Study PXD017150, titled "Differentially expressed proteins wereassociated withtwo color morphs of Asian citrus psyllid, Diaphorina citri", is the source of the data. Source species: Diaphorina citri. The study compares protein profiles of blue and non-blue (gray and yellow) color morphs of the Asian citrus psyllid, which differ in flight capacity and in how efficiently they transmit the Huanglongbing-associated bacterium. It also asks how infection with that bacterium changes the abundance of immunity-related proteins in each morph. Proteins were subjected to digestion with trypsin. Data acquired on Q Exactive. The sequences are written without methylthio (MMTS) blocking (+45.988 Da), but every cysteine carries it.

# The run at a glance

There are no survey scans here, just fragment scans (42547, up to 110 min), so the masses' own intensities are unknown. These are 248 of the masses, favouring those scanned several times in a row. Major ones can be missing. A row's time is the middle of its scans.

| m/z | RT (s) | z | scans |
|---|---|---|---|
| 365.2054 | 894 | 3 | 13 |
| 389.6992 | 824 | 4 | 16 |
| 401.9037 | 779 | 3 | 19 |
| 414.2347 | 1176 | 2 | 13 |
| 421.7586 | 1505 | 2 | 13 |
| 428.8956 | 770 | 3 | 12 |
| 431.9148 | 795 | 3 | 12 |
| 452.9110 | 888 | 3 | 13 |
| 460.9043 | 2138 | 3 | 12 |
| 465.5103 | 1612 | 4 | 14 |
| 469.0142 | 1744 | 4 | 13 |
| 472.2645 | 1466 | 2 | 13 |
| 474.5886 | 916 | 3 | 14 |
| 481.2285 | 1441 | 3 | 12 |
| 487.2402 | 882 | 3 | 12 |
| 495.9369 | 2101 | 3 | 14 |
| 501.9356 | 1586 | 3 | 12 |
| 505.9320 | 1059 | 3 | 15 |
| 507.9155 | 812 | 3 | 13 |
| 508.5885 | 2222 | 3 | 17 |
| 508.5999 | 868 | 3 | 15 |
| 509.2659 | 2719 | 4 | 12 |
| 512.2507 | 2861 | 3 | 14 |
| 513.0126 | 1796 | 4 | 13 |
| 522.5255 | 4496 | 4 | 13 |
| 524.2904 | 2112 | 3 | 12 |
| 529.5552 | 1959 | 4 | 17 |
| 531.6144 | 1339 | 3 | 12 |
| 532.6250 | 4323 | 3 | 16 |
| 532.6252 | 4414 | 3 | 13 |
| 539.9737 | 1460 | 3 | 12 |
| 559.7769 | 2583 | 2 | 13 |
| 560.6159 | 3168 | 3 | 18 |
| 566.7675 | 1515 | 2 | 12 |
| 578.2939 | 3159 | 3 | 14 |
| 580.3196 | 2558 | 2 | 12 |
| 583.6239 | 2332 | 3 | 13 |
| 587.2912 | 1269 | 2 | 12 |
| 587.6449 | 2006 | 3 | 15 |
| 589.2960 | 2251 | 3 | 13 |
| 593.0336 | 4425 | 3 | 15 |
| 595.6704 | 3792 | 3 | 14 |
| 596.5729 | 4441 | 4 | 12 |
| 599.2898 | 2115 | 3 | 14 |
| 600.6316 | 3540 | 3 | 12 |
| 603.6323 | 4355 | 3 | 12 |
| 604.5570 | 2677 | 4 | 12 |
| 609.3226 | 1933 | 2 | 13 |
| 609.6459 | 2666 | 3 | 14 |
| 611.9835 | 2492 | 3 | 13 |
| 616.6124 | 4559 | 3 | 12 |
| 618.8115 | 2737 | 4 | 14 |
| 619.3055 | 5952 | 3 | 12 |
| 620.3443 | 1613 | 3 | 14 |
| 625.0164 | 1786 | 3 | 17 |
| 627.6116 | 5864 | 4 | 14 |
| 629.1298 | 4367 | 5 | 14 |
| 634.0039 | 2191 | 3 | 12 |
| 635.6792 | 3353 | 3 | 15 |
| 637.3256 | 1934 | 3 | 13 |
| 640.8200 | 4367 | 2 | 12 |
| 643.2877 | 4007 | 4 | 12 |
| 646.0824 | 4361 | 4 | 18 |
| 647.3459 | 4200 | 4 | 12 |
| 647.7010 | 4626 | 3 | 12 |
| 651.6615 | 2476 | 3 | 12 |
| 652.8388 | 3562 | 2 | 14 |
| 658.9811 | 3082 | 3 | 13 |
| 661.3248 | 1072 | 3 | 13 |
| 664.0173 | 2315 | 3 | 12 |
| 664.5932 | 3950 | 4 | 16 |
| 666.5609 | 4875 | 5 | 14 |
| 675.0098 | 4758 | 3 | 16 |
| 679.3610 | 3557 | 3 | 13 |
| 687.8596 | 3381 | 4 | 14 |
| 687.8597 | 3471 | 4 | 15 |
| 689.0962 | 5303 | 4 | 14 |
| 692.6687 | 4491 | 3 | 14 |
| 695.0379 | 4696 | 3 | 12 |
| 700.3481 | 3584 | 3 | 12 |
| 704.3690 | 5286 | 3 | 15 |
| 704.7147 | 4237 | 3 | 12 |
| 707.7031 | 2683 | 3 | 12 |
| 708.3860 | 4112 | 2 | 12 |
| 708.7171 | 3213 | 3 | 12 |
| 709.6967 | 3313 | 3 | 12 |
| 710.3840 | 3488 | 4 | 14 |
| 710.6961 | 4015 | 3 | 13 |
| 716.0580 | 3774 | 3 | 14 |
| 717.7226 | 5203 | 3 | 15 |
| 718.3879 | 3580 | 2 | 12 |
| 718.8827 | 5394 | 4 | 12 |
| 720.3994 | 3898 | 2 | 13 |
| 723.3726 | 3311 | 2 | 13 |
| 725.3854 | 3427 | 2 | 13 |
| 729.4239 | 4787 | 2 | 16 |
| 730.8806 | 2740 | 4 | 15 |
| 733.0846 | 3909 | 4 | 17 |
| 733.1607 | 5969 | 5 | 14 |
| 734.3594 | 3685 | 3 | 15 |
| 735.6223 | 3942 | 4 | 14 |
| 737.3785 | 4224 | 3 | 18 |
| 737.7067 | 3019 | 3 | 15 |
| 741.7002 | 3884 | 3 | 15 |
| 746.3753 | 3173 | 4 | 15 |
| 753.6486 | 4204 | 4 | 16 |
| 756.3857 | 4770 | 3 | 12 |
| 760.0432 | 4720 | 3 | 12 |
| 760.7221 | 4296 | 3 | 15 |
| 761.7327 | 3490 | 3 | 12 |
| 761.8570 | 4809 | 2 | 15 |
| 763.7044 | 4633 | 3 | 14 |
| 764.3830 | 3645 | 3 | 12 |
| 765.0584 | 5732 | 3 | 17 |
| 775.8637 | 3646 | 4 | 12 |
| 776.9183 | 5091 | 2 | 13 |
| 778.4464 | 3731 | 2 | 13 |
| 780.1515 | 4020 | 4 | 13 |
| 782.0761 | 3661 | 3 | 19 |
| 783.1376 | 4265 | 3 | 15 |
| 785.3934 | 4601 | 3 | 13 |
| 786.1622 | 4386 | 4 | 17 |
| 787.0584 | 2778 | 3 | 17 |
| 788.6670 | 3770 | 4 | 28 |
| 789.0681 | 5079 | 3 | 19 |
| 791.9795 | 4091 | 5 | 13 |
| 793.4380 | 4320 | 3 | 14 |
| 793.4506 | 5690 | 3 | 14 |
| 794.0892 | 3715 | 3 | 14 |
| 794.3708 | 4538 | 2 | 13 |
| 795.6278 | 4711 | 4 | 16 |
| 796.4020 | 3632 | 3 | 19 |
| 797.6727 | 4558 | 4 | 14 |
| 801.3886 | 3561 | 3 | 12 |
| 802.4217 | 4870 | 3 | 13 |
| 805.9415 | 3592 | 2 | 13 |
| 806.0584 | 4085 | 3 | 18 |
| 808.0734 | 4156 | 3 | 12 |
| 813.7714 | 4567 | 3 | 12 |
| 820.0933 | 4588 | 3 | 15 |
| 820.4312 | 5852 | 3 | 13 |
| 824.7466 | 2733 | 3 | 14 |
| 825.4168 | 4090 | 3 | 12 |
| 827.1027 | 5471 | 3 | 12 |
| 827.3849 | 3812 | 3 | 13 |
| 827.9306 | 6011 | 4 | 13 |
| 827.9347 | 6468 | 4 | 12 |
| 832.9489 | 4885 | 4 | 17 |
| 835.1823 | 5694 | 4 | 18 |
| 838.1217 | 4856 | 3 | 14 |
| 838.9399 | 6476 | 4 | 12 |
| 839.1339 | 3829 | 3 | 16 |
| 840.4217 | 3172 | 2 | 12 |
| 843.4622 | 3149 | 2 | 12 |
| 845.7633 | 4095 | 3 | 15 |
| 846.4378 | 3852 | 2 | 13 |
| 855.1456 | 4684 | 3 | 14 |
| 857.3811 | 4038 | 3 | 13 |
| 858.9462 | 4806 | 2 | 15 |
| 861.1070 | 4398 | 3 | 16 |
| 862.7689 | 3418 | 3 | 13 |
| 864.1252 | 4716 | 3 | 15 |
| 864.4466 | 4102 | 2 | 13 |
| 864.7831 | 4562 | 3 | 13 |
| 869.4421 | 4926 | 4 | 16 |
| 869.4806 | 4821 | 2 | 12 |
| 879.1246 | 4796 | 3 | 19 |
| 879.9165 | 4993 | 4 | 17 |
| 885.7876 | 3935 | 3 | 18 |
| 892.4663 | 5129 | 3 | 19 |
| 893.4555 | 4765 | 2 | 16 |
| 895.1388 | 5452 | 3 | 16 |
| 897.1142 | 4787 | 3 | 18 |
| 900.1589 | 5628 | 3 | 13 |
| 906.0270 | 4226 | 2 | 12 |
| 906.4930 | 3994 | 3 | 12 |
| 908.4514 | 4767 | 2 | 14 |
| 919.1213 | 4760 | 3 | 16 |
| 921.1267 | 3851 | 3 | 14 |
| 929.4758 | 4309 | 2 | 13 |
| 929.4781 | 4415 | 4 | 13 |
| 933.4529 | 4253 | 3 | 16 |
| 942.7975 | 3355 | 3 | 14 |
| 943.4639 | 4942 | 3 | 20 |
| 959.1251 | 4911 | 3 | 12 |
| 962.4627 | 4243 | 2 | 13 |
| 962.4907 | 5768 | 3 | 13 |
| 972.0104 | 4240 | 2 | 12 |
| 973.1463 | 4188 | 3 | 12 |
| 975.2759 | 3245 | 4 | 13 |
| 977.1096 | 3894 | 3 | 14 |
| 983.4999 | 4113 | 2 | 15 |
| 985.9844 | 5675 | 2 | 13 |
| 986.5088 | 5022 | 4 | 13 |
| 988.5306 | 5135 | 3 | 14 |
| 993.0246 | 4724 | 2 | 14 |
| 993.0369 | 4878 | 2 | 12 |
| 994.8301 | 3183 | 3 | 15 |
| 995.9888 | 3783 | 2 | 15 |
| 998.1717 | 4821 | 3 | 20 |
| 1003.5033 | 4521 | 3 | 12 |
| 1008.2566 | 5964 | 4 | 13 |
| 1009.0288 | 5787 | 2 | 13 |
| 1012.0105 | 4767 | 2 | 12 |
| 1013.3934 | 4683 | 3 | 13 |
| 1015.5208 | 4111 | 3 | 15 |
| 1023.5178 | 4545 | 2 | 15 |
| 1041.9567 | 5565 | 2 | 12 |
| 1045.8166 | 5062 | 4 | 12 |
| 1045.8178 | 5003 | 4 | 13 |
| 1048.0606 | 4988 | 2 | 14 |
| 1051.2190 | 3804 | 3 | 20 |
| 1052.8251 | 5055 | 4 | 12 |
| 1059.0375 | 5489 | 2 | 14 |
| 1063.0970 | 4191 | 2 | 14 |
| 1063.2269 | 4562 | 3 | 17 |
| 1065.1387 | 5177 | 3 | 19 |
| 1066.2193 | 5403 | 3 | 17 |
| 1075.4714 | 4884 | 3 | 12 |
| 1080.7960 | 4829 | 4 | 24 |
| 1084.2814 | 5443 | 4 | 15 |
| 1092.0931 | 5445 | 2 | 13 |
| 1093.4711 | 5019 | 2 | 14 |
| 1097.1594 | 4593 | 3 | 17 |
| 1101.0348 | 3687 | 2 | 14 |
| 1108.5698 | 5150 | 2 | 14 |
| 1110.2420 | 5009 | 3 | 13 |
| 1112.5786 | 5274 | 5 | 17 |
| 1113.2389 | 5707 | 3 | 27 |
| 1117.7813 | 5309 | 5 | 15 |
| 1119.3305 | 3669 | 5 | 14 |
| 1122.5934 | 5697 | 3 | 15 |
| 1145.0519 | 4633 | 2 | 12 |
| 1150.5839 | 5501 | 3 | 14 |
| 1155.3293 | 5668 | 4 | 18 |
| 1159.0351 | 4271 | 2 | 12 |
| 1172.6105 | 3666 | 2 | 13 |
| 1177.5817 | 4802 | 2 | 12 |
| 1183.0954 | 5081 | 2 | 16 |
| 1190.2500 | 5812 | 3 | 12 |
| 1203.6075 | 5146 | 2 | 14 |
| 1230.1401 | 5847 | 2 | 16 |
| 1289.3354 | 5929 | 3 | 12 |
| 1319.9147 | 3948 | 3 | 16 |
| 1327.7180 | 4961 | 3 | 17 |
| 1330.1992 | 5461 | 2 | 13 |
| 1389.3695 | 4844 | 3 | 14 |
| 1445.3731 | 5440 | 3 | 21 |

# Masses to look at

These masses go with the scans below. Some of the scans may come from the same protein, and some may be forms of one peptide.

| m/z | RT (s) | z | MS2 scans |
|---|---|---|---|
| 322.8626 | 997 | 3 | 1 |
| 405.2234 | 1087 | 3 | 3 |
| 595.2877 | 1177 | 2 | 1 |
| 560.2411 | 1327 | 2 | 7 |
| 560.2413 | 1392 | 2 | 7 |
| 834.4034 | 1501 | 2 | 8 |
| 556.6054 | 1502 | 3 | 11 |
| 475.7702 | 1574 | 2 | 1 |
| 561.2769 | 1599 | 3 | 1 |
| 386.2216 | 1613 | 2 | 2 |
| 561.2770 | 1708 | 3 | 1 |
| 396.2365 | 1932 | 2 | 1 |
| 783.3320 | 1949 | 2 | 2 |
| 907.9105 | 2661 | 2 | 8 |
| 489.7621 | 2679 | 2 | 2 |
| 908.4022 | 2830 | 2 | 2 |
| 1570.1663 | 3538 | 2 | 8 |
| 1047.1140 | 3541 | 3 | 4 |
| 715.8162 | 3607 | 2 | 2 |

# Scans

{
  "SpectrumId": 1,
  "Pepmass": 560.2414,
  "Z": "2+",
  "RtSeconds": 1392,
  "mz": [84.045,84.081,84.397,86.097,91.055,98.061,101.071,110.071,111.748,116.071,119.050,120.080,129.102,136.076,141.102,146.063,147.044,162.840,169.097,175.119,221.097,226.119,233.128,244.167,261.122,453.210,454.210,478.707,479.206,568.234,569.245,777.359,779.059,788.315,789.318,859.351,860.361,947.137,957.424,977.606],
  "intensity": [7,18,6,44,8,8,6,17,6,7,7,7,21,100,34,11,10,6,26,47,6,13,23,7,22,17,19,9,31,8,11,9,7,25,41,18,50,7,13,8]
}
Annotation: 136.076 = immonium Y, 175.119 = y1, 226.119 = int. PAG, 233.128 = a2, 261.122 = b2, 453.210 = y3, 478.707 = y8^2+, 568.234 = y4, 788.315 = y6, 859.351 = y7
Match: YPAGYDYDR (confidence 99%)
Source protein: Keratin-associated protein 19-2-like isoform X1 (LOC103514844, A0A1S4EIP7) (or a close relative)

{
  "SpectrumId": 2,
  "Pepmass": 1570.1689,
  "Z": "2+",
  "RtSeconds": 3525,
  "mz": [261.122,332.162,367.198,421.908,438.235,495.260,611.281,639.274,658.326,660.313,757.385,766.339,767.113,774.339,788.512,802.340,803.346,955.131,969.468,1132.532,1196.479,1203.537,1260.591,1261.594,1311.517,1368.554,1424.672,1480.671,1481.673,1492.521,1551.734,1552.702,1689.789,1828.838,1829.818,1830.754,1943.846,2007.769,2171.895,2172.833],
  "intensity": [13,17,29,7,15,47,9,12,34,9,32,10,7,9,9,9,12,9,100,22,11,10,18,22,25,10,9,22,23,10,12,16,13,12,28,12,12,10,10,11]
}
Annotation: 261.122 = b2, 332.162 = b3, 367.198 = y3, 438.235 = y4, 495.260 = y5, 611.281 = a6, 639.274 = b6, 658.326 = y6, 757.385 = y7, 802.340 = b7, 969.468 = y9, 1132.532 = y10, 1196.479 = b11, 1260.591 = y12, 1261.594 = y12 isotope, 1311.517 = b12, 1368.554 = b13, 1480.671 = y14, 1481.673 = y14 isotope, 1551.734 = y15, 1828.838 = y18, 1943.846 = y19, 2007.769 = b20
Match: YPAYSGYSSGYN(+0.98)GGYAGYGAYPDVYGAYGK (confidence 98%)
Source protein: Keratin-associated protein 19-2-like isoform X1 (LOC103514844, A0A1S4EIP7) (or a close relative)

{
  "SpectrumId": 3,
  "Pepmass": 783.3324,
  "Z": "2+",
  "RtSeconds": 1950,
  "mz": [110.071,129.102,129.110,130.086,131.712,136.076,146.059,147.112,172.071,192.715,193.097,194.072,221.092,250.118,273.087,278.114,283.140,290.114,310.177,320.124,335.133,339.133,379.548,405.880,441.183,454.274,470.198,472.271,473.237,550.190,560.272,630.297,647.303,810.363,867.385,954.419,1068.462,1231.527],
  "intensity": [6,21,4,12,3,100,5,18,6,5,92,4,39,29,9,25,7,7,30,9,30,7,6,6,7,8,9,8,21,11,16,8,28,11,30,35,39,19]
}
Annotation: 129.102 = y1-H2O, 130.086 = y1-NH3, 136.076 = immonium Y, 147.112 = y1, 193.097 = a2, 221.092 = b2, 250.118 = int. YN-CO, 278.114 = int. YN, 310.177 = y2, 335.133 = b3, 473.237 = y3, 560.272 = y4, 647.303 = y5, 810.363 = y6, 867.385 = y7, 954.419 = y8, 1068.462 = y9, 1231.527 = y10
Match: GYNYNSGYSSYYK (confidence 99%)
Source protein: Keratin-associated protein 19-2-like isoform X1 (LOC103514844, A0A1S4EIP7) (or a close relative)

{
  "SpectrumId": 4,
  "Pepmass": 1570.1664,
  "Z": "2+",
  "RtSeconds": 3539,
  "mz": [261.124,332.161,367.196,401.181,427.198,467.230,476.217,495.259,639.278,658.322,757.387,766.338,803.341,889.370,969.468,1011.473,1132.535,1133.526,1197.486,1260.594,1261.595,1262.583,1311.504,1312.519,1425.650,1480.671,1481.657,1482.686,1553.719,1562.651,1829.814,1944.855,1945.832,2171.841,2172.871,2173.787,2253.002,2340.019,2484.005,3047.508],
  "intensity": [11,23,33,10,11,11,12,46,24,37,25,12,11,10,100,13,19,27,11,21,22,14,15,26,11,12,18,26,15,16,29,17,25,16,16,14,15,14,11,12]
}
The same precursor as scan 2 and at about the same time. Recurring here: scan 2's y3, y5, y6, y7, y9, y10, y12 and y14.
Annotation: 261.124 = b2, 332.161 = b3, 367.196 = y3, 476.217 = int. PAYSG, 495.259 = y5, 639.278 = b6, 658.322 = y6, 757.387 = y7, 889.370 = b8, 969.468 = y9, 1132.535 = y10, 1260.594 = y12, 1261.595 = y12 isotope, 1311.504 = b12, 1480.671 = y14, 2484.005 = y24-NH3
Match: YPAYSGYSSGYN(+0.98)GGYAGYGAYPDVYGAYGK (confidence 90%)
Source protein: Keratin-associated protein 19-2-like isoform X1 (LOC103514844, A0A1S4EIP7) (or a close relative)

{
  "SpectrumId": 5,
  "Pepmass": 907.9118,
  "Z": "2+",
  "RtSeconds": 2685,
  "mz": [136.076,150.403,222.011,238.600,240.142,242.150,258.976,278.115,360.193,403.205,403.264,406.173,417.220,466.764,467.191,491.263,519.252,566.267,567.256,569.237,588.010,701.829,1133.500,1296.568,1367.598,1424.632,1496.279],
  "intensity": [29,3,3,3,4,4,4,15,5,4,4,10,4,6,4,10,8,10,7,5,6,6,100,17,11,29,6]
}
Annotation: 136.076 = immonium Y, 242.150 = int. IGA, 278.115 = b3, 403.205 = y4, 491.263 = a6, 519.252 = b6, 566.267 = y5, 567.256 = y10^2+, 1133.500 = y10, 1296.568 = y11, 1367.598 = y12, 1424.632 = y13
Match: GGYIGAYPYSGYYGGNR (confidence 90%)
Source protein: Keratin-associated protein 19-2-like isoform X1 (LOC103514844, A0A1S4EIP7) (or a close relative)

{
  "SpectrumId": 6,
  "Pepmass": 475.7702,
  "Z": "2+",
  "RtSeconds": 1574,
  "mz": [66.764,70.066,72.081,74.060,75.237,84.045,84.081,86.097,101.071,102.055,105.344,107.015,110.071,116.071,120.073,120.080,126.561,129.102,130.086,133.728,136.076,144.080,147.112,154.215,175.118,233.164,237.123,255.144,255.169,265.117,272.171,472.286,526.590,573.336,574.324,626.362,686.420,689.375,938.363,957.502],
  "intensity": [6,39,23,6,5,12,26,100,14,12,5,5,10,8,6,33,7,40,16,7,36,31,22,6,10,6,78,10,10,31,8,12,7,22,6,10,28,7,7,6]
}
Annotation: 70.066 = immonium P, 72.081 = immonium V, 74.060 = a1, 86.097 = immonium L/I, 136.076 = immonium Y, 175.118 = y1, 237.123 = a2, 255.144 = y2-NH3, 265.117 = b2, 272.171 = y2, 472.286 = y4, 573.336 = y5, 686.420 = y6
Match: TYLTTVPR (confidence 99%)
Source protein: Glutamate synthase 1 [NADH], chloroplastic (LOC103524615, A0A3Q0IMA5)

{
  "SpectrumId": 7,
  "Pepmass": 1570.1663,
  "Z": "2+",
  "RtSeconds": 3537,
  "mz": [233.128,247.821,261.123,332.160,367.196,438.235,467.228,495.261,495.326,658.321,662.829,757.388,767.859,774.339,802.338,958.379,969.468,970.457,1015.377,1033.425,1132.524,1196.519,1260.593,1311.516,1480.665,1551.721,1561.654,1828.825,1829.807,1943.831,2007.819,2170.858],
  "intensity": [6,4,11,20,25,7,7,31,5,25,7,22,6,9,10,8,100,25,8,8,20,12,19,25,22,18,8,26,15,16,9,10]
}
The same precursor as scan 4 and at about the same time. The peaks in common include that scan's y3, y5, y6, y7, y9, y10, y12 and y14.
Annotation: 233.128 = a2, 261.123 = b2, 332.160 = b3, 367.196 = y3, 438.235 = y4, 495.261 = y5, 658.321 = y6, 757.388 = y7, 767.859 = y15-NH3^2+, 802.338 = b7, 958.379 = b9-H2O, 969.468 = y9, 1033.425 = b10, 1132.524 = y10, 1260.593 = y12, 1311.516 = b12, 1480.665 = y14, 1551.721 = y15, 1561.654 = parent-NH3^2+, 1828.825 = y18, 1943.831 = y19, 2007.819 = b20, 2170.858 = b21
Match: YPAYSGYSSGYN(+0.98)GGYAGYGAYPDVYGAYGK (confidence 98%)
Source protein: Keratin-associated protein 19-2-like isoform X1 (LOC103514844, A0A1S4EIP7) (or a close relative)

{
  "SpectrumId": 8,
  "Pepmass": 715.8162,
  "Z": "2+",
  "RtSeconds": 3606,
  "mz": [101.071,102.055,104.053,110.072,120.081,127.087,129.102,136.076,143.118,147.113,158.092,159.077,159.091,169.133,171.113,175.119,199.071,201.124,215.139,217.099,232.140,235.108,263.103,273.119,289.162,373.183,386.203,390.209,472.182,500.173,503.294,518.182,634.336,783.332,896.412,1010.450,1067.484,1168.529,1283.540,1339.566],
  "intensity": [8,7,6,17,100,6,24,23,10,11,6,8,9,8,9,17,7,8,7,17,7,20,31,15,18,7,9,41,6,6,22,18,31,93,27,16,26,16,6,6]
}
Annotation: 104.053 = immonium M, 120.081 = immonium F, 158.092 = y1-NH3, 159.077 = int. TG, 175.119 = y1, 215.139 = int. IT, 232.140 = y2, 235.108 = a2, 263.103 = b2, 273.119 = int. TGN, 289.162 = y3, 373.183 = y4-NH3, 386.203 = int. TGNL, 390.209 = y4, 503.294 = y5, 518.182 = b5-NH3, 634.336 = y6, 783.332 = y7, 896.412 = y8, 1010.450 = y9, 1067.484 = y10, 1168.529 = y11, 1283.540 = y12
Match: FDTGNLCMITGGR (confidence 99%)
Source protein: Ribosomal protein S4-like protein (Q0PWV8)

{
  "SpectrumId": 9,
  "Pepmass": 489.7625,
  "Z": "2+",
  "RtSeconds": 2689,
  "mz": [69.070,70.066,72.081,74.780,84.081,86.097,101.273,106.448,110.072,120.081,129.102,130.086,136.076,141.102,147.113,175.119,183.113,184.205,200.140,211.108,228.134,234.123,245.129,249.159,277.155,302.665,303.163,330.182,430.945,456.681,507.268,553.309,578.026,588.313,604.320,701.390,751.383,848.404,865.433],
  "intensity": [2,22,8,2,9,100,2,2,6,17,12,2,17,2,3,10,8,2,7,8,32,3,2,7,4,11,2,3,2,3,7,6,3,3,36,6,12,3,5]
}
Annotation: 70.066 = immonium P, 86.097 = immonium L/I, 120.081 = immonium F, 175.119 = y1, 200.140 = a2, 211.108 = b2-NH3, 228.134 = b2, 245.129 = int. FP, 302.665 = y5^2+, 507.268 = y4, 604.320 = y5, 751.383 = y6, 848.404 = y7-NH3, 865.433 = y7
Match: INFPFNAR (confidence 99%)
Source protein: Large ribosomal subunit protein eL14 (LOC103508494, A0A1S3CZX6)

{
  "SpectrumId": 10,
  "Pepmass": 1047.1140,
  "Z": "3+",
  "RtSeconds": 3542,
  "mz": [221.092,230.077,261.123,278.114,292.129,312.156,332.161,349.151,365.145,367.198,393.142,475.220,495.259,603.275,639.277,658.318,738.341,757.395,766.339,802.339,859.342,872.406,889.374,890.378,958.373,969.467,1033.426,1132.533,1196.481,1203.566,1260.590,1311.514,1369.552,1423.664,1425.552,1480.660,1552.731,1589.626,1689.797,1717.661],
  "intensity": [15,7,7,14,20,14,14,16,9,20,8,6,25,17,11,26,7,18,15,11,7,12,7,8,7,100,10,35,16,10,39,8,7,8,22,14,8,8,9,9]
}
The same neutral mass as scan 4, in a different charge state and at about the same time. Shared peaks include that scan's y3, y5, y6, y7, y9, y10, y12 and y14.
Annotation: 221.092 = int. GY, 230.077 = int. N(+0.98)GG, 261.123 = b2, 278.114 = int. GGY, 292.129 = int. GYA, 312.156 = int. PDV, 332.161 = b3, 349.151 = int. GGYA, 367.198 = y3, 393.142 = int. GYN(+0.98)G, 475.220 = int. YPDV, 495.259 = y5, 603.275 = int. PDVYGA, 639.277 = b6, 658.318 = y6, 757.395 = y7, 802.339 = b7, 872.406 = y8, 889.374 = b8, 969.467 = y9, 1033.426 = b10, 1132.533 = y10, 1196.481 = b11, 1203.566 = y11, 1260.590 = y12, 1311.514 = b12, 1423.664 = y13, 1425.552 = b14, 1480.660 = y14
Match: YPAYSGYSSGYN(+0.98)GGYAGYGAYPDVYGAYGK (confidence 90%)
Source protein: Keratin-associated protein 19-2-like isoform X1 (LOC103514844, A0A1S4EIP7) (or a close relative)

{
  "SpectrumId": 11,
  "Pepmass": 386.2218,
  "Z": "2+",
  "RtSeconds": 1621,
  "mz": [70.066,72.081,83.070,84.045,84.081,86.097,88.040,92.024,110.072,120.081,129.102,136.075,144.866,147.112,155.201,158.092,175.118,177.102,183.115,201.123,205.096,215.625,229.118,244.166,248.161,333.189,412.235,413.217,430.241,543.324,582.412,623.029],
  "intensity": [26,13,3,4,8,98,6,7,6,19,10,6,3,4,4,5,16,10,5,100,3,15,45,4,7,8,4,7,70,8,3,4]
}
Annotation: none
Match: no reliable match

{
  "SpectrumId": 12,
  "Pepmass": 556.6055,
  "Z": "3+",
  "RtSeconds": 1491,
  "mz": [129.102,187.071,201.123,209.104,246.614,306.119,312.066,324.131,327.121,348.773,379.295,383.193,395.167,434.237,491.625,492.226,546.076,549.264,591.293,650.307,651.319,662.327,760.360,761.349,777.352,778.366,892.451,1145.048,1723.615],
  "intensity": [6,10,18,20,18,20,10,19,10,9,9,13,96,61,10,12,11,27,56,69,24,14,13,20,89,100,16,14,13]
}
Annotation: 187.071 = int. AD, 209.104 = b2, 246.614 = b5^2+, 306.119 = b3-H2O, 324.131 = b3, 383.193 = int. DAPV, 395.167 = b4, 434.237 = y4, 549.264 = y5, 591.293 = b6, 650.307 = y6, 662.327 = b7, 760.360 = y7-H2O, 761.349 = y7-NH3, 777.352 = b8, 778.366 = y7
Match: HADAPVADLQTDATSR (confidence 99%)
Source protein: Keratin-associated protein 19-2-like isoform X1 (LOC103514844, A0A1S4EIP7) (or a close relative)

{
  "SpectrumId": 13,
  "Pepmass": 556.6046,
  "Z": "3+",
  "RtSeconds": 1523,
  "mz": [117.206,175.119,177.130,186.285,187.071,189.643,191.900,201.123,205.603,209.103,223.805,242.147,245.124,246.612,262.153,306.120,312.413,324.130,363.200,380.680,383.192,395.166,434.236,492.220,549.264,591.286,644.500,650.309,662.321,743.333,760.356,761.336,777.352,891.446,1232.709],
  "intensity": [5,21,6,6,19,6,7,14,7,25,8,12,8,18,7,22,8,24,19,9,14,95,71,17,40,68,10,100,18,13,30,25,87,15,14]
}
The same precursor as scan 12. Shared peaks include that scan's b4, b5^2+, b6, b7, b8, y4, y5 and y6.
Annotation: 175.119 = y1, 187.071 = int. AD, 209.103 = b2, 242.147 = int. LQ, 245.124 = y2-NH3, 246.612 = b5^2+, 262.153 = y2, 306.120 = b3-H2O, 324.130 = b3, 363.200 = y3, 380.680 = y7-H2O^2+, 383.192 = int. DAPV, 395.166 = b4, 434.236 = y4, 492.220 = b5, 549.264 = y5, 591.286 = b6, 650.309 = y6, 662.321 = b7, 760.356 = y7-H2O, 761.336 = y7-NH3, 777.352 = b8, 891.446 = y8
Match: HADAPVADLQTDATSR (confidence 99%)
Source protein: Keratin-associated protein 19-2-like isoform X1 (LOC103514844, A0A1S4EIP7) (or a close relative)

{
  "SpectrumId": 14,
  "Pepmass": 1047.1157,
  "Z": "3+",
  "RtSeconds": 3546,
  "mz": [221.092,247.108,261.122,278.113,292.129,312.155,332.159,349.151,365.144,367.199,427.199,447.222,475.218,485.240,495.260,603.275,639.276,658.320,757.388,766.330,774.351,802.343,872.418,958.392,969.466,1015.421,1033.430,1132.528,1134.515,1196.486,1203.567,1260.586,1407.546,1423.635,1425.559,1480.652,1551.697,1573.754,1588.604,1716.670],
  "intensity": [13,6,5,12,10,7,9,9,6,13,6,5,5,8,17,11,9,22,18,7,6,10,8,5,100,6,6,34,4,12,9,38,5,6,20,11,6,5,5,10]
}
Same neutral mass as scan 2, in a different charge state and at about the same time. Recurring here: that scan's y3, y5, y6, y7, y9, y10, y12 and y14.
Annotation: 221.092 = int. GY, 261.122 = b2, 278.113 = int. GGY, 292.129 = int. GYA, 312.155 = int. PDV, 332.159 = b3, 349.151 = int. GGYA, 367.199 = y3, 475.218 = int. YPDV, 485.240 = y9^2+, 495.260 = y5, 603.275 = int. PDVYGA, 639.276 = b6, 658.320 = y6, 757.388 = y7, 802.343 = b7, 872.418 = y8, 958.392 = b9-H2O, 969.466 = y9, 1015.421 = b10-H2O, 1033.430 = b10, 1132.528 = y10, 1196.486 = b11, 1203.567 = y11, 1260.586 = y12, 1407.546 = b14-H2O, 1423.635 = y13, 1425.559 = b14, 1480.652 = y14, 1551.697 = y15, 1588.604 = b15, 1716.670 = b17
Match: YPAYSGYSSGYN(+0.98)GGYAGYGAYPDVYGAYGK (confidence 90%)
Source protein: Keratin-associated protein 19-2-like isoform X1 (LOC103514844, A0A1S4EIP7) (or a close relative)

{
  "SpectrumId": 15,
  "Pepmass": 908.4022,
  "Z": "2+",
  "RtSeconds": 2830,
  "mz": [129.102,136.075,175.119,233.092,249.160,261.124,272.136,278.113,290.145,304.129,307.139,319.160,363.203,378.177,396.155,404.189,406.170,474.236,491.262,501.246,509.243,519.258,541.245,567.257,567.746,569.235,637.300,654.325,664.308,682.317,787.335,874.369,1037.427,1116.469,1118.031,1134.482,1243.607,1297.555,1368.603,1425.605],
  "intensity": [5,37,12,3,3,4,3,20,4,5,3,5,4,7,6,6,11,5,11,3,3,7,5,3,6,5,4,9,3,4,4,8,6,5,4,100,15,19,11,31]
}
Relative to scan 5, this peptide measures about 0.98 Da heavier. Shared peaks include that scan's b3 and b6. Shifted by that mass, divided by the ion's charge: that scan's y4 to 404.189, y5 to 567.257, y10 to 1134.482, y10^2+ to 567.746, y11 to 1297.555.
Annotation: 136.075 = immonium Y, 175.119 = y1, 261.124 = int. YP, 272.136 = y2-H2O, 278.113 = b3, 290.145 = y2, 404.189 = y4, 491.262 = a6, 501.246 = b6-H2O, 519.258 = b6, 567.257 = y5, 567.746 = y10^2+, 654.325 = a7, 664.308 = b7-H2O, 682.317 = b7, 787.335 = y7, 874.369 = y8, 1037.427 = y9, 1116.469 = y10-H2O, 1134.482 = y10, 1297.555 = y11, 1425.605 = y13
Match: GGYIGAYPYSGYYGGN(+0.98)R (confidence 99%)
Source protein: Keratin-associated protein 19-2-like isoform X1 (LOC103514844, A0A1S4EIP7) (or a close relative)

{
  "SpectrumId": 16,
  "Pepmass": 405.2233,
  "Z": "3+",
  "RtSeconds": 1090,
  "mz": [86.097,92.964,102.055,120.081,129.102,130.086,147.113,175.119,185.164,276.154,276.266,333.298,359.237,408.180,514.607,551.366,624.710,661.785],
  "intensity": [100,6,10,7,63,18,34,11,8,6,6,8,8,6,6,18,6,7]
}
Annotation: none
Match: unknown

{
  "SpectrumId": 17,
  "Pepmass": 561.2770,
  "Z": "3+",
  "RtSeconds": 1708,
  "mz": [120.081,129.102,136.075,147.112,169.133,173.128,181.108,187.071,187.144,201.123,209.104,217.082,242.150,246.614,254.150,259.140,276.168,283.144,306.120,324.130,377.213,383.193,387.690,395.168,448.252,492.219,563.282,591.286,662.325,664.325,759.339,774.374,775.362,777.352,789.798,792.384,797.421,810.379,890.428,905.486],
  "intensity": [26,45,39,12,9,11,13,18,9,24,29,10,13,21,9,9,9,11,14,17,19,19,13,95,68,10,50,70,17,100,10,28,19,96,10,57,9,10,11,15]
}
Relative to scan 12, the neutral mass is about 14.01 Da heavier. The peaks in common include scan 12's b2, b3, b4, b5^2+, b6, b7 and b8. Shifted by that mass: scan 12's y4 to 448.252, y5 to 563.282, y6 to 664.325, y7 to 792.384.
Annotation: 181.108 = a2, 187.071 = int. AD, 209.104 = b2, 217.082 = int. TD, 242.150 = int. LQ, 246.614 = b5^2+, 259.140 = y2-NH3, 276.168 = y2, 306.120 = b3-H2O, 324.130 = b3, 377.213 = y3, 383.193 = int. DAPV, 387.690 = y7-H2O^2+, 395.168 = b4, 448.252 = y4, 492.219 = b5, 563.282 = y5, 591.286 = b6, 662.325 = b7, 664.325 = y6, 759.339 = b8-H2O, 774.374 = y7-H2O, 775.362 = y7-NH3, 777.352 = b8, 792.384 = y7, 890.428 = b9
Match: HADAPVADLQTDATSR(+14.02) (confidence 90%)
Source protein: Keratin-associated protein 19-2-like isoform X1 (LOC103514844, A0A1S4EIP7) (or a close relative)

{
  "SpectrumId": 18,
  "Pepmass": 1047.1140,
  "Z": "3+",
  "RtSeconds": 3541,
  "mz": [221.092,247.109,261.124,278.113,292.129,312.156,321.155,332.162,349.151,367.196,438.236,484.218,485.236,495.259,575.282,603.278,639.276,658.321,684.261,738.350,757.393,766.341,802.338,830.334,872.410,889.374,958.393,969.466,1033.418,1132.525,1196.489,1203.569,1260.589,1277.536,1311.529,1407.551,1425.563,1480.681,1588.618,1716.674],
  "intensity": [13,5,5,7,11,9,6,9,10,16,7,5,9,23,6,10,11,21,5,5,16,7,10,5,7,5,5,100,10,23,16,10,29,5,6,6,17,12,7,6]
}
Same precursor as scan 10 and at about the same time. Recurring here: that scan's y6, y7, y8, y9, y10, y11, y12 and y14.
Annotation: 221.092 = int. GY, 261.124 = b2, 278.113 = int. GGY, 292.129 = int. GYA, 312.156 = int. PDV, 321.155 = y6-NH3^2+, 332.162 = b3, 349.151 = int. GGYA, 367.196 = y3, 438.236 = y4, 485.236 = y9^2+, 495.259 = y5, 603.278 = int. PDVYGA, 639.276 = b6, 658.321 = y6, 757.393 = y7, 802.338 = b7, 872.410 = y8, 889.374 = b8, 958.393 = b9-H2O, 969.466 = y9, 1033.418 = b10, 1132.525 = y10, 1196.489 = b11, 1203.569 = y11, 1260.589 = y12, 1311.529 = b12, 1407.551 = b14-H2O, 1425.563 = b14, 1480.681 = y14, 1588.618 = b15, 1716.674 = b17
Match: YPAYSGYSSGYN(+0.98)GGYAGYGAYPDVYGAYGK (confidence 90%)
Source protein: Keratin-associated protein 19-2-like isoform X1 (LOC103514844, A0A1S4EIP7) (or a close relative)

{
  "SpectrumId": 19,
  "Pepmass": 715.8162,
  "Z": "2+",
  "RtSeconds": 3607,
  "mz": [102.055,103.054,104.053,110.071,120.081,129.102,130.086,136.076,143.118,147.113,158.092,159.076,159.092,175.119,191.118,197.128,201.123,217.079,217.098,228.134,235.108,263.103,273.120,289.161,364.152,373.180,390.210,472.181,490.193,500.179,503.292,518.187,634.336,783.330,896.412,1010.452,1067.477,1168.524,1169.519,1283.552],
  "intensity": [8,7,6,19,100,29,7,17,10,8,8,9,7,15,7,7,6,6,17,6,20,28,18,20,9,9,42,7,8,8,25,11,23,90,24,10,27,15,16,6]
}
The same precursor as scan 8 and at about the same time. Recurring here: scan 8's y5, y6, y7, y8, y9, y10, y11 and y12.
Annotation: 104.053 = immonium M, 120.081 = immonium F, 158.092 = y1-NH3, 159.076 = int. TG, 175.119 = y1, 217.079 = int. DT, 228.134 = int. NL, 235.108 = a2, 263.103 = b2, 273.120 = int. TGN, 289.161 = y3, 364.152 = b3, 373.180 = y4-NH3, 390.210 = y4, 503.292 = y5, 518.187 = b5-NH3, 634.336 = y6, 783.330 = y7, 896.412 = y8, 1010.452 = y9, 1067.477 = y10, 1168.524 = y11, 1169.519 = y11 isotope, 1283.552 = y12
Match: FDTGNLCMITGGR (confidence 99%)
Source protein: Ribosomal protein S4-like protein (Q0PWV8)

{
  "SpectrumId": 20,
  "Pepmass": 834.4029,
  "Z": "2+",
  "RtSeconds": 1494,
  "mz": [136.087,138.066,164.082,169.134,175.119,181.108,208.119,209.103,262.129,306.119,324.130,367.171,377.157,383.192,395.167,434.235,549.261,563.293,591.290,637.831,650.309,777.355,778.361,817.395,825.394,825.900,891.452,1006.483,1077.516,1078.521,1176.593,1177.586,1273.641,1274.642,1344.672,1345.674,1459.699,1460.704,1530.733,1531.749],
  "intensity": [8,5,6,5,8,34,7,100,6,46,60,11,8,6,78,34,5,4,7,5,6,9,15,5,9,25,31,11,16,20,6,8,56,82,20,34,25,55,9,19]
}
Same neutral mass as scan 13, in a different charge state and at about the same time. Shared peaks include scan 13's b4, b6, b8, y1, y4, y5, y6 and y8.
Annotation: 175.119 = y1, 181.108 = a2, 209.103 = b2, 306.119 = b3-H2O, 324.130 = b3, 367.171 = a4, 377.157 = b4-H2O, 383.192 = int. DAPV, 395.167 = b4, 434.235 = y4, 549.261 = y5, 563.293 = a6, 591.290 = b6, 650.309 = y6, 777.355 = b8, 778.361 = y7, 825.394 = parent-H2O^2+, 891.452 = y8, 1006.483 = y9, 1077.516 = y10, 1078.521 = y10 isotope, 1176.593 = y11, 1177.586 = y11 isotope, 1273.641 = y12, 1274.642 = y12 isotope, 1344.672 = y13, 1459.699 = y14, 1530.733 = y15
Match: HADAPVADLQTDATSR (confidence 99%)
Source protein: Keratin-associated protein 19-2-like isoform X1 (LOC103514844, A0A1S4EIP7) (or a close relative)

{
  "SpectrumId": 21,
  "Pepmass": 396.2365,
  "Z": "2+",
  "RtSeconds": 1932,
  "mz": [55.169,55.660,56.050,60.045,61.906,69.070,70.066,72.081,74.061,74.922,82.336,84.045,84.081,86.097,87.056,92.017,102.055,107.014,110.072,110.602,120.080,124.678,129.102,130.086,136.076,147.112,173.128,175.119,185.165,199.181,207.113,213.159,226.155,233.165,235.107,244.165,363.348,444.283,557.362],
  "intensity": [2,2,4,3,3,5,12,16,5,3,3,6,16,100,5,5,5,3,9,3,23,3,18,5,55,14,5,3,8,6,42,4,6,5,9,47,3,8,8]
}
Annotation: 60.045 = immonium S, 70.066 = immonium P, 84.081 = immonium K-NH3, 86.097 = immonium L/I, 129.102 = y1-H2O, 130.086 = y1-NH3, 136.076 = immonium Y, 147.112 = y1, 207.113 = a2, 226.155 = y2-H2O, 235.107 = b2, 244.165 = y2, 444.283 = y4, 557.362 = y5
Match: AYISLPK (confidence 65%)
Source protein: Ribosomal protein S4-like protein (Q0PWV8), if the peptide is right

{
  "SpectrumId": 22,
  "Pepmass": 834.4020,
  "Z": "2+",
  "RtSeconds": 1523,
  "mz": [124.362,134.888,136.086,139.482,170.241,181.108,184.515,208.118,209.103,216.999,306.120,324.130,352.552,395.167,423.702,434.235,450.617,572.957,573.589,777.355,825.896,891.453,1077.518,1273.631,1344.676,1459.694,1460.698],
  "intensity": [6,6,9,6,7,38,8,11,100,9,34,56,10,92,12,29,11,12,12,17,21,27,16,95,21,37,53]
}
The same precursor as scan 20 and at about the same time. The peaks in common include scan 20's b4, b8, y4, y8, y10, y12, y13 and y14.
Annotation: 181.108 = a2, 209.103 = b2, 306.120 = b3-H2O, 324.130 = b3, 395.167 = b4, 434.235 = y4, 777.355 = b8, 825.896 = parent-NH3^2+, 891.453 = y8, 1077.518 = y10, 1273.631 = y12, 1344.676 = y13, 1459.694 = y14, 1460.698 = y14 isotope
Match: HADAPVADLQTDATSR (confidence 90%)
Source protein: Keratin-associated protein 19-2-like isoform X1 (LOC103514844, A0A1S4EIP7) (or a close relative)

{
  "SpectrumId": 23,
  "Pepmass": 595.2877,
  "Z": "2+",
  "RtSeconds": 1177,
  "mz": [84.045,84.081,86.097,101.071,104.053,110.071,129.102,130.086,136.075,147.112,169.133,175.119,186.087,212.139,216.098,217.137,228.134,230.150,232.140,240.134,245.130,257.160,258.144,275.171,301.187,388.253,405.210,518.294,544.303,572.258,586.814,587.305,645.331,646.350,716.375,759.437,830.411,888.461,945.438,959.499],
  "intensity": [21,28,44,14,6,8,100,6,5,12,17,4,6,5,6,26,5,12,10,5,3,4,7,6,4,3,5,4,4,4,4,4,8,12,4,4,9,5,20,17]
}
Annotation: 84.045 = immonium Q-NH3, 86.097 = immonium L/I, 101.071 = immonium Q, 104.053 = immonium M, 175.119 = y1, 186.087 = int. GGA, 217.137 = a2, 232.140 = y2, 245.130 = b2, 645.331 = y6, 830.411 = y9, 945.438 = y10
Match: IMDGGAAQVDGR (confidence 99%)
Source protein: Disks large 1 tumor suppressor protein-like isoform X1 (LOC113472173, A0A3Q0JKA9)
Probable co-eluting peptide: VSQNLGALNSGK (2+, m/z 594.32): 147.112 = y1, 405.210 = y4, 518.294 = y5, 646.350 = y7, 759.437 = y8

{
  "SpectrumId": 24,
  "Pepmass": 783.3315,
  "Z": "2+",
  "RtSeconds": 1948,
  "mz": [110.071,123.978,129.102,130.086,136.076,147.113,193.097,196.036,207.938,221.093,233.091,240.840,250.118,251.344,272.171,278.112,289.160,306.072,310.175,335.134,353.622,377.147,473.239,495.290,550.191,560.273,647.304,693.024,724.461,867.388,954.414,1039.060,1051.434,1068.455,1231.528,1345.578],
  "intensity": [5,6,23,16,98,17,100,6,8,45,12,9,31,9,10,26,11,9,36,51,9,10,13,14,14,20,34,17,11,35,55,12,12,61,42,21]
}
The same precursor as scan 3 and at about the same time. The peaks in common include scan 3's y2, y3, y4, y5, y7, y8, y9 and y10.
Annotation: 129.102 = y1-H2O, 130.086 = y1-NH3, 136.076 = immonium Y, 147.113 = y1, 193.097 = a2, 221.093 = b2, 250.118 = int. YN-CO, 278.112 = int. YN, 310.175 = y2, 335.134 = b3, 473.239 = y3, 560.273 = y4, 647.304 = y5, 867.388 = y7, 954.414 = y8, 1051.434 = y9-NH3, 1068.455 = y9, 1231.528 = y10, 1345.578 = y11
Match: GYNYNSGYSSYYK (confidence 99%)
Source protein: Keratin-associated protein 19-2-like isoform X1 (LOC103514844, A0A1S4EIP7) (or a close relative)

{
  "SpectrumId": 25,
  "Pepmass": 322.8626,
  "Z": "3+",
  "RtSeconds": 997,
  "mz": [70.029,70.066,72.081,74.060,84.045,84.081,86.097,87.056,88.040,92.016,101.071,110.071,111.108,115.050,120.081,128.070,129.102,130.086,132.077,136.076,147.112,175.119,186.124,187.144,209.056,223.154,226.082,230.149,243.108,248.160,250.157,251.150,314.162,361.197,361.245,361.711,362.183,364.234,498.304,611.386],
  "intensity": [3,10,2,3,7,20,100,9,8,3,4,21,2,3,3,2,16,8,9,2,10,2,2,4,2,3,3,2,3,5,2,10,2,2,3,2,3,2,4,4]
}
Annotation: 74.060 = y1^2+, 84.045 = immonium Q-NH3, 84.081 = immonium K-NH3, 86.097 = immonium L/I, 87.056 = immonium N, 101.071 = immonium Q, 110.071 = immonium H, 129.102 = y1-H2O, 130.086 = y1-NH3, 147.112 = y1, 223.154 = int. LH-CO, 230.149 = y2-H2O, 243.108 = int. NQ, 248.160 = y2, 251.150 = int. LH, 361.245 = y3, 361.711 = y6-NH3^2+, 364.234 = int. LHL, 498.304 = y4, 611.386 = y5
Match: LNQLHLTK (confidence 99%)
Source protein: Large ribosomal subunit protein eL14 (LOC103508494, A0A1S3CZX6)

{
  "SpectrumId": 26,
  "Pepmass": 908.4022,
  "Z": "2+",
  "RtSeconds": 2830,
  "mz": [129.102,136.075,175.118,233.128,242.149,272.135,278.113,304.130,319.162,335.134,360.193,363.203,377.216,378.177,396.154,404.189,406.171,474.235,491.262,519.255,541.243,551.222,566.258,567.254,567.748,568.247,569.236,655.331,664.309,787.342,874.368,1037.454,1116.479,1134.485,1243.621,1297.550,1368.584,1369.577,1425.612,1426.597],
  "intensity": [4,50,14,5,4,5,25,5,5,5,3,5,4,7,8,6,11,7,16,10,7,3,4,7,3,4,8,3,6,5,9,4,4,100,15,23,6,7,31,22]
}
Same precursor as scan 15 and at about the same time. The peaks in common include scan 15's y4, y5, y7, y8, y10, y10^2+, y11 and y13.
Annotation: 136.075 = immonium Y, 175.118 = y1, 242.149 = int. IGA, 272.135 = y2-H2O, 278.113 = b3, 404.189 = y4, 491.262 = a6, 519.255 = b6, 567.254 = y5, 567.748 = y10^2+, 568.247 = y10^2+ isotope, 664.309 = b7-H2O, 787.342 = y7, 874.368 = y8, 1116.479 = y10-H2O, 1134.485 = y10, 1297.550 = y11, 1368.584 = y12, 1369.577 = y12 isotope, 1425.612 = y13
Match: GGYIGAYPYSGYYGGN(+0.98)R (confidence 95%)
Source protein: Keratin-associated protein 19-2-like isoform X1 (LOC103514844, A0A1S4EIP7) (or a close relative)

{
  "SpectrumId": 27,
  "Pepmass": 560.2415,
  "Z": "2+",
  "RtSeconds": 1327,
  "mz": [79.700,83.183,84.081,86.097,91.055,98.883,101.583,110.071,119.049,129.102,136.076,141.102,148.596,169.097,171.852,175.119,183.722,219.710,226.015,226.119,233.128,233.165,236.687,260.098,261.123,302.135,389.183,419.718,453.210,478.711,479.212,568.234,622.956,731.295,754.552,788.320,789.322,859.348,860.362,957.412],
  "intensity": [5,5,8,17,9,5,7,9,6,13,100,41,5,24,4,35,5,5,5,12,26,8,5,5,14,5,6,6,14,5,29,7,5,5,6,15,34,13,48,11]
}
The same precursor as scan 1. Recurring here: scan 1's b2, y1, y3, y4, y6, y7 and y8^2+.
Annotation: 136.076 = immonium Y, 141.102 = int. PA-CO, 169.097 = int. PA, 175.119 = y1, 226.119 = int. PAG, 233.128 = a2, 261.123 = b2, 389.183 = b4, 453.210 = y3, 478.711 = y8^2+, 568.234 = y4, 731.295 = y5, 788.320 = y6, 859.348 = y7
Match: YPAGYDYDR (confidence 99%)
Source protein: Keratin-associated protein 19-2-like isoform X1 (LOC103514844, A0A1S4EIP7) (or a close relative)

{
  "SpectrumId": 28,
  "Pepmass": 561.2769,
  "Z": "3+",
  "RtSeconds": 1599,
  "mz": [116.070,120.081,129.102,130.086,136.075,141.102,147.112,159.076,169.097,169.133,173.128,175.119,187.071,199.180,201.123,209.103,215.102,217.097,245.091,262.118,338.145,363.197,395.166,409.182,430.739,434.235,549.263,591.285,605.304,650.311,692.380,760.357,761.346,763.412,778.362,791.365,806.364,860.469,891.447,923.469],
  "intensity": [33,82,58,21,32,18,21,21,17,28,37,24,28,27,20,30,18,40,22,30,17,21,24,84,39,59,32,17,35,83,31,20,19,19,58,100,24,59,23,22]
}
Annotation: none
Match: unidentified

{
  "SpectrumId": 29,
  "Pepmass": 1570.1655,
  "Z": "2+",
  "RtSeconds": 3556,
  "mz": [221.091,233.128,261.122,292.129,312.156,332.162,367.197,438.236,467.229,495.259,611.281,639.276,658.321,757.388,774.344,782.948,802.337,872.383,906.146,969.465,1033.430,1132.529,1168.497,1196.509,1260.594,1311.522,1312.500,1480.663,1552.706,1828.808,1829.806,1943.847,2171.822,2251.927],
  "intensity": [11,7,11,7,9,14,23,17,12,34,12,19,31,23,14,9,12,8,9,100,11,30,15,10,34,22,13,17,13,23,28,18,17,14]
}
The same precursor as scan 7 and at about the same time. Recurring here: scan 7's y6, y7, y9, y10, y12, y14, y18 and y19.
Annotation: 221.091 = int. GY, 233.128 = a2, 261.122 = b2, 292.129 = int. GYA, 312.156 = int. PDV, 332.162 = b3, 367.197 = y3, 438.236 = y4, 495.259 = y5, 611.281 = a6, 639.276 = b6, 658.321 = y6, 757.388 = y7, 774.344 = a7, 802.337 = b7, 969.465 = y9, 1033.430 = b10, 1132.529 = y10, 1168.497 = a11, 1196.509 = b11, 1260.594 = y12, 1311.522 = b12, 1480.663 = y14, 1828.808 = y18, 1829.806 = y18 isotope, 1943.847 = y19
Match: YPAYSGYSSGYN(+0.98)GGYAGYGAYPDVYGAYGK (confidence 90%)
Source protein: Keratin-associated protein 19-2-like isoform X1 (LOC103514844, A0A1S4EIP7) (or a close relative)

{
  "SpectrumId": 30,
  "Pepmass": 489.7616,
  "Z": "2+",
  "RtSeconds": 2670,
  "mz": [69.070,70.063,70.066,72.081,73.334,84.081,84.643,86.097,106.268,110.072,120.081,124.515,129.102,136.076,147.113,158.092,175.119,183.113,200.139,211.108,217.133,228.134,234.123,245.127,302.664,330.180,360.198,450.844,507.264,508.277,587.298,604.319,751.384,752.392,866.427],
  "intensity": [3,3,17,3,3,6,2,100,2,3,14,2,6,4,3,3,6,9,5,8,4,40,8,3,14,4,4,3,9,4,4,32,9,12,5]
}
Same precursor as scan 9 and at about the same time. Shared peaks include scan 9's b2, y1, y4, y5, y5^2+ and y6.
Annotation: 70.066 = immonium P, 86.097 = immonium L/I, 120.081 = immonium F, 158.092 = y1-NH3, 175.119 = y1, 200.139 = a2, 211.108 = b2-NH3, 217.133 = int. FP-CO, 228.134 = b2, 245.127 = int. FP, 302.664 = y5^2+, 360.198 = y3, 507.264 = y4, 587.298 = y5-NH3, 604.319 = y5, 751.384 = y6
Match: INFPFNAR (confidence 99%)
Source protein: Large ribosomal subunit protein eL14 (LOC103508494, A0A1S3CZX6)

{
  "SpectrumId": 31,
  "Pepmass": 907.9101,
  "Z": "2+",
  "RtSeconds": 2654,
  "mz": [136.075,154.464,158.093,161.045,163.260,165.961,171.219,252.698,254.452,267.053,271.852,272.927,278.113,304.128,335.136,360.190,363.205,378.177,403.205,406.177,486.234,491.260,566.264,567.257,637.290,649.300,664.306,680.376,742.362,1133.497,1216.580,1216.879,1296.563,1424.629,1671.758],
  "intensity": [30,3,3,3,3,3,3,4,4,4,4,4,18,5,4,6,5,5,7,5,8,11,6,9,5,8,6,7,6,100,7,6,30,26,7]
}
Same precursor as scan 5. Shared peaks include that scan's b3, y4, y5, y10, y10^2+, y11 and y13.
Annotation: 136.075 = immonium Y, 158.093 = y1-NH3, 278.113 = b3, 403.205 = y4, 566.264 = y5, 567.257 = y10^2+, 664.306 = b7-H2O, 1133.497 = y10, 1296.563 = y11, 1424.629 = y13
Match: GGYIGAYPYSGYYGGNR (confidence 90%)
Source protein: Keratin-associated protein 19-2-like isoform X1 (LOC103514844, A0A1S4EIP7) (or a close relative)

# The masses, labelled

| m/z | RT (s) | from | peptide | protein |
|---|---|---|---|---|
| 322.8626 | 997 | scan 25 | LNQLHLTK | Large ribosomal subunit protein eL14 (A0A1S3CZX6) |
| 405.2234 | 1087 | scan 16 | unassigned | - |
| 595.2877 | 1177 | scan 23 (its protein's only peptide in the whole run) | IMDGGAAQVDGR | Disks large 1 tumor suppressor protein-like isoform X1 (A0A3Q0JKA9) (rests on one peptide) |
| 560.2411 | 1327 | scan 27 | YPAGYDYDR | Keratin-associated protein 19-2-like isoform X1 (A0A1S4EIP7) (or a close relative) |
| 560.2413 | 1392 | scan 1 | YPAGYDYDR | Keratin-associated protein 19-2-like isoform X1 (A0A1S4EIP7) (or a close relative) |
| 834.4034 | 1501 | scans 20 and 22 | HADAPVADLQTDATSR | Keratin-associated protein 19-2-like isoform X1 (A0A1S4EIP7) (or a close relative) |
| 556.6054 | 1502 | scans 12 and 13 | HADAPVADLQTDATSR | Keratin-associated protein 19-2-like isoform X1 (A0A1S4EIP7) (or a close relative) |
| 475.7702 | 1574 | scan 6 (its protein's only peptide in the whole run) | TYLTTVPR | Glutamate synthase 1 [NADH], chloroplastic (A0A3Q0IMA5) (rests on one peptide) |
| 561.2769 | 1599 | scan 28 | unassigned | - |
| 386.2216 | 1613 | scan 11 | unassigned | - |
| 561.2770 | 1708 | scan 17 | HADAPVADLQTDATSR(+14.02) | Keratin-associated protein 19-2-like isoform X1 (A0A1S4EIP7) (or a close relative) |
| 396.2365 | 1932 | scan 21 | AYISLPK (uncertain) | Ribosomal protein S4-like protein (Q0PWV8), if the peptide is right |
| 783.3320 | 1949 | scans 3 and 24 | GYNYNSGYSSYYK | Keratin-associated protein 19-2-like isoform X1 (A0A1S4EIP7) (or a close relative) |
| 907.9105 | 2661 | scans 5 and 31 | GGYIGAYPYSGYYGGNR | Keratin-associated protein 19-2-like isoform X1 (A0A1S4EIP7) (or a close relative) |
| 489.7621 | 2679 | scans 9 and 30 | INFPFNAR | Large ribosomal subunit protein eL14 (A0A1S3CZX6) |
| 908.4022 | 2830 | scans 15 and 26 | GGYIGAYPYSGYYGGN(+0.98)R | Keratin-associated protein 19-2-like isoform X1 (A0A1S4EIP7) (or a close relative) |
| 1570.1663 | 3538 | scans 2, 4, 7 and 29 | YPAYSGYSSGYN(+0.98)GGYAGYGAYPDVYGAYGK | Keratin-associated protein 19-2-like isoform X1 (A0A1S4EIP7) (or a close relative) |
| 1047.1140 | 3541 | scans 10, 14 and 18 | YPAYSGYSSGYN(+0.98)GGYAGYGAYPDVYGAYGK | Keratin-associated protein 19-2-like isoform X1 (A0A1S4EIP7) (or a close relative) |
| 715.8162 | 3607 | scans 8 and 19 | FDTGNLCMITGGR | Ribosomal protein S4-like protein (Q0PWV8) |

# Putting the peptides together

- Scans 1, 2, 3, 4, 5, 7, 10, 12, 13, 14, 15, 17, 18, 20, 22, 24, 26, 27, 29 and 31: 5 peptides of Keratin-associated protein 19-2-like isoform X1 (LOC103514844, A0A1S4EIP7). These scans cover residues 34-49, 124-170 and 216-237 of its 238 residues.
- Scans 9, 25 and 30: 2 peptides of Large ribosomal subunit protein eL14 (LOC103508494, A0A1S3CZX6). These scans cover residues 59-66 and 69-76 of its 225 residues.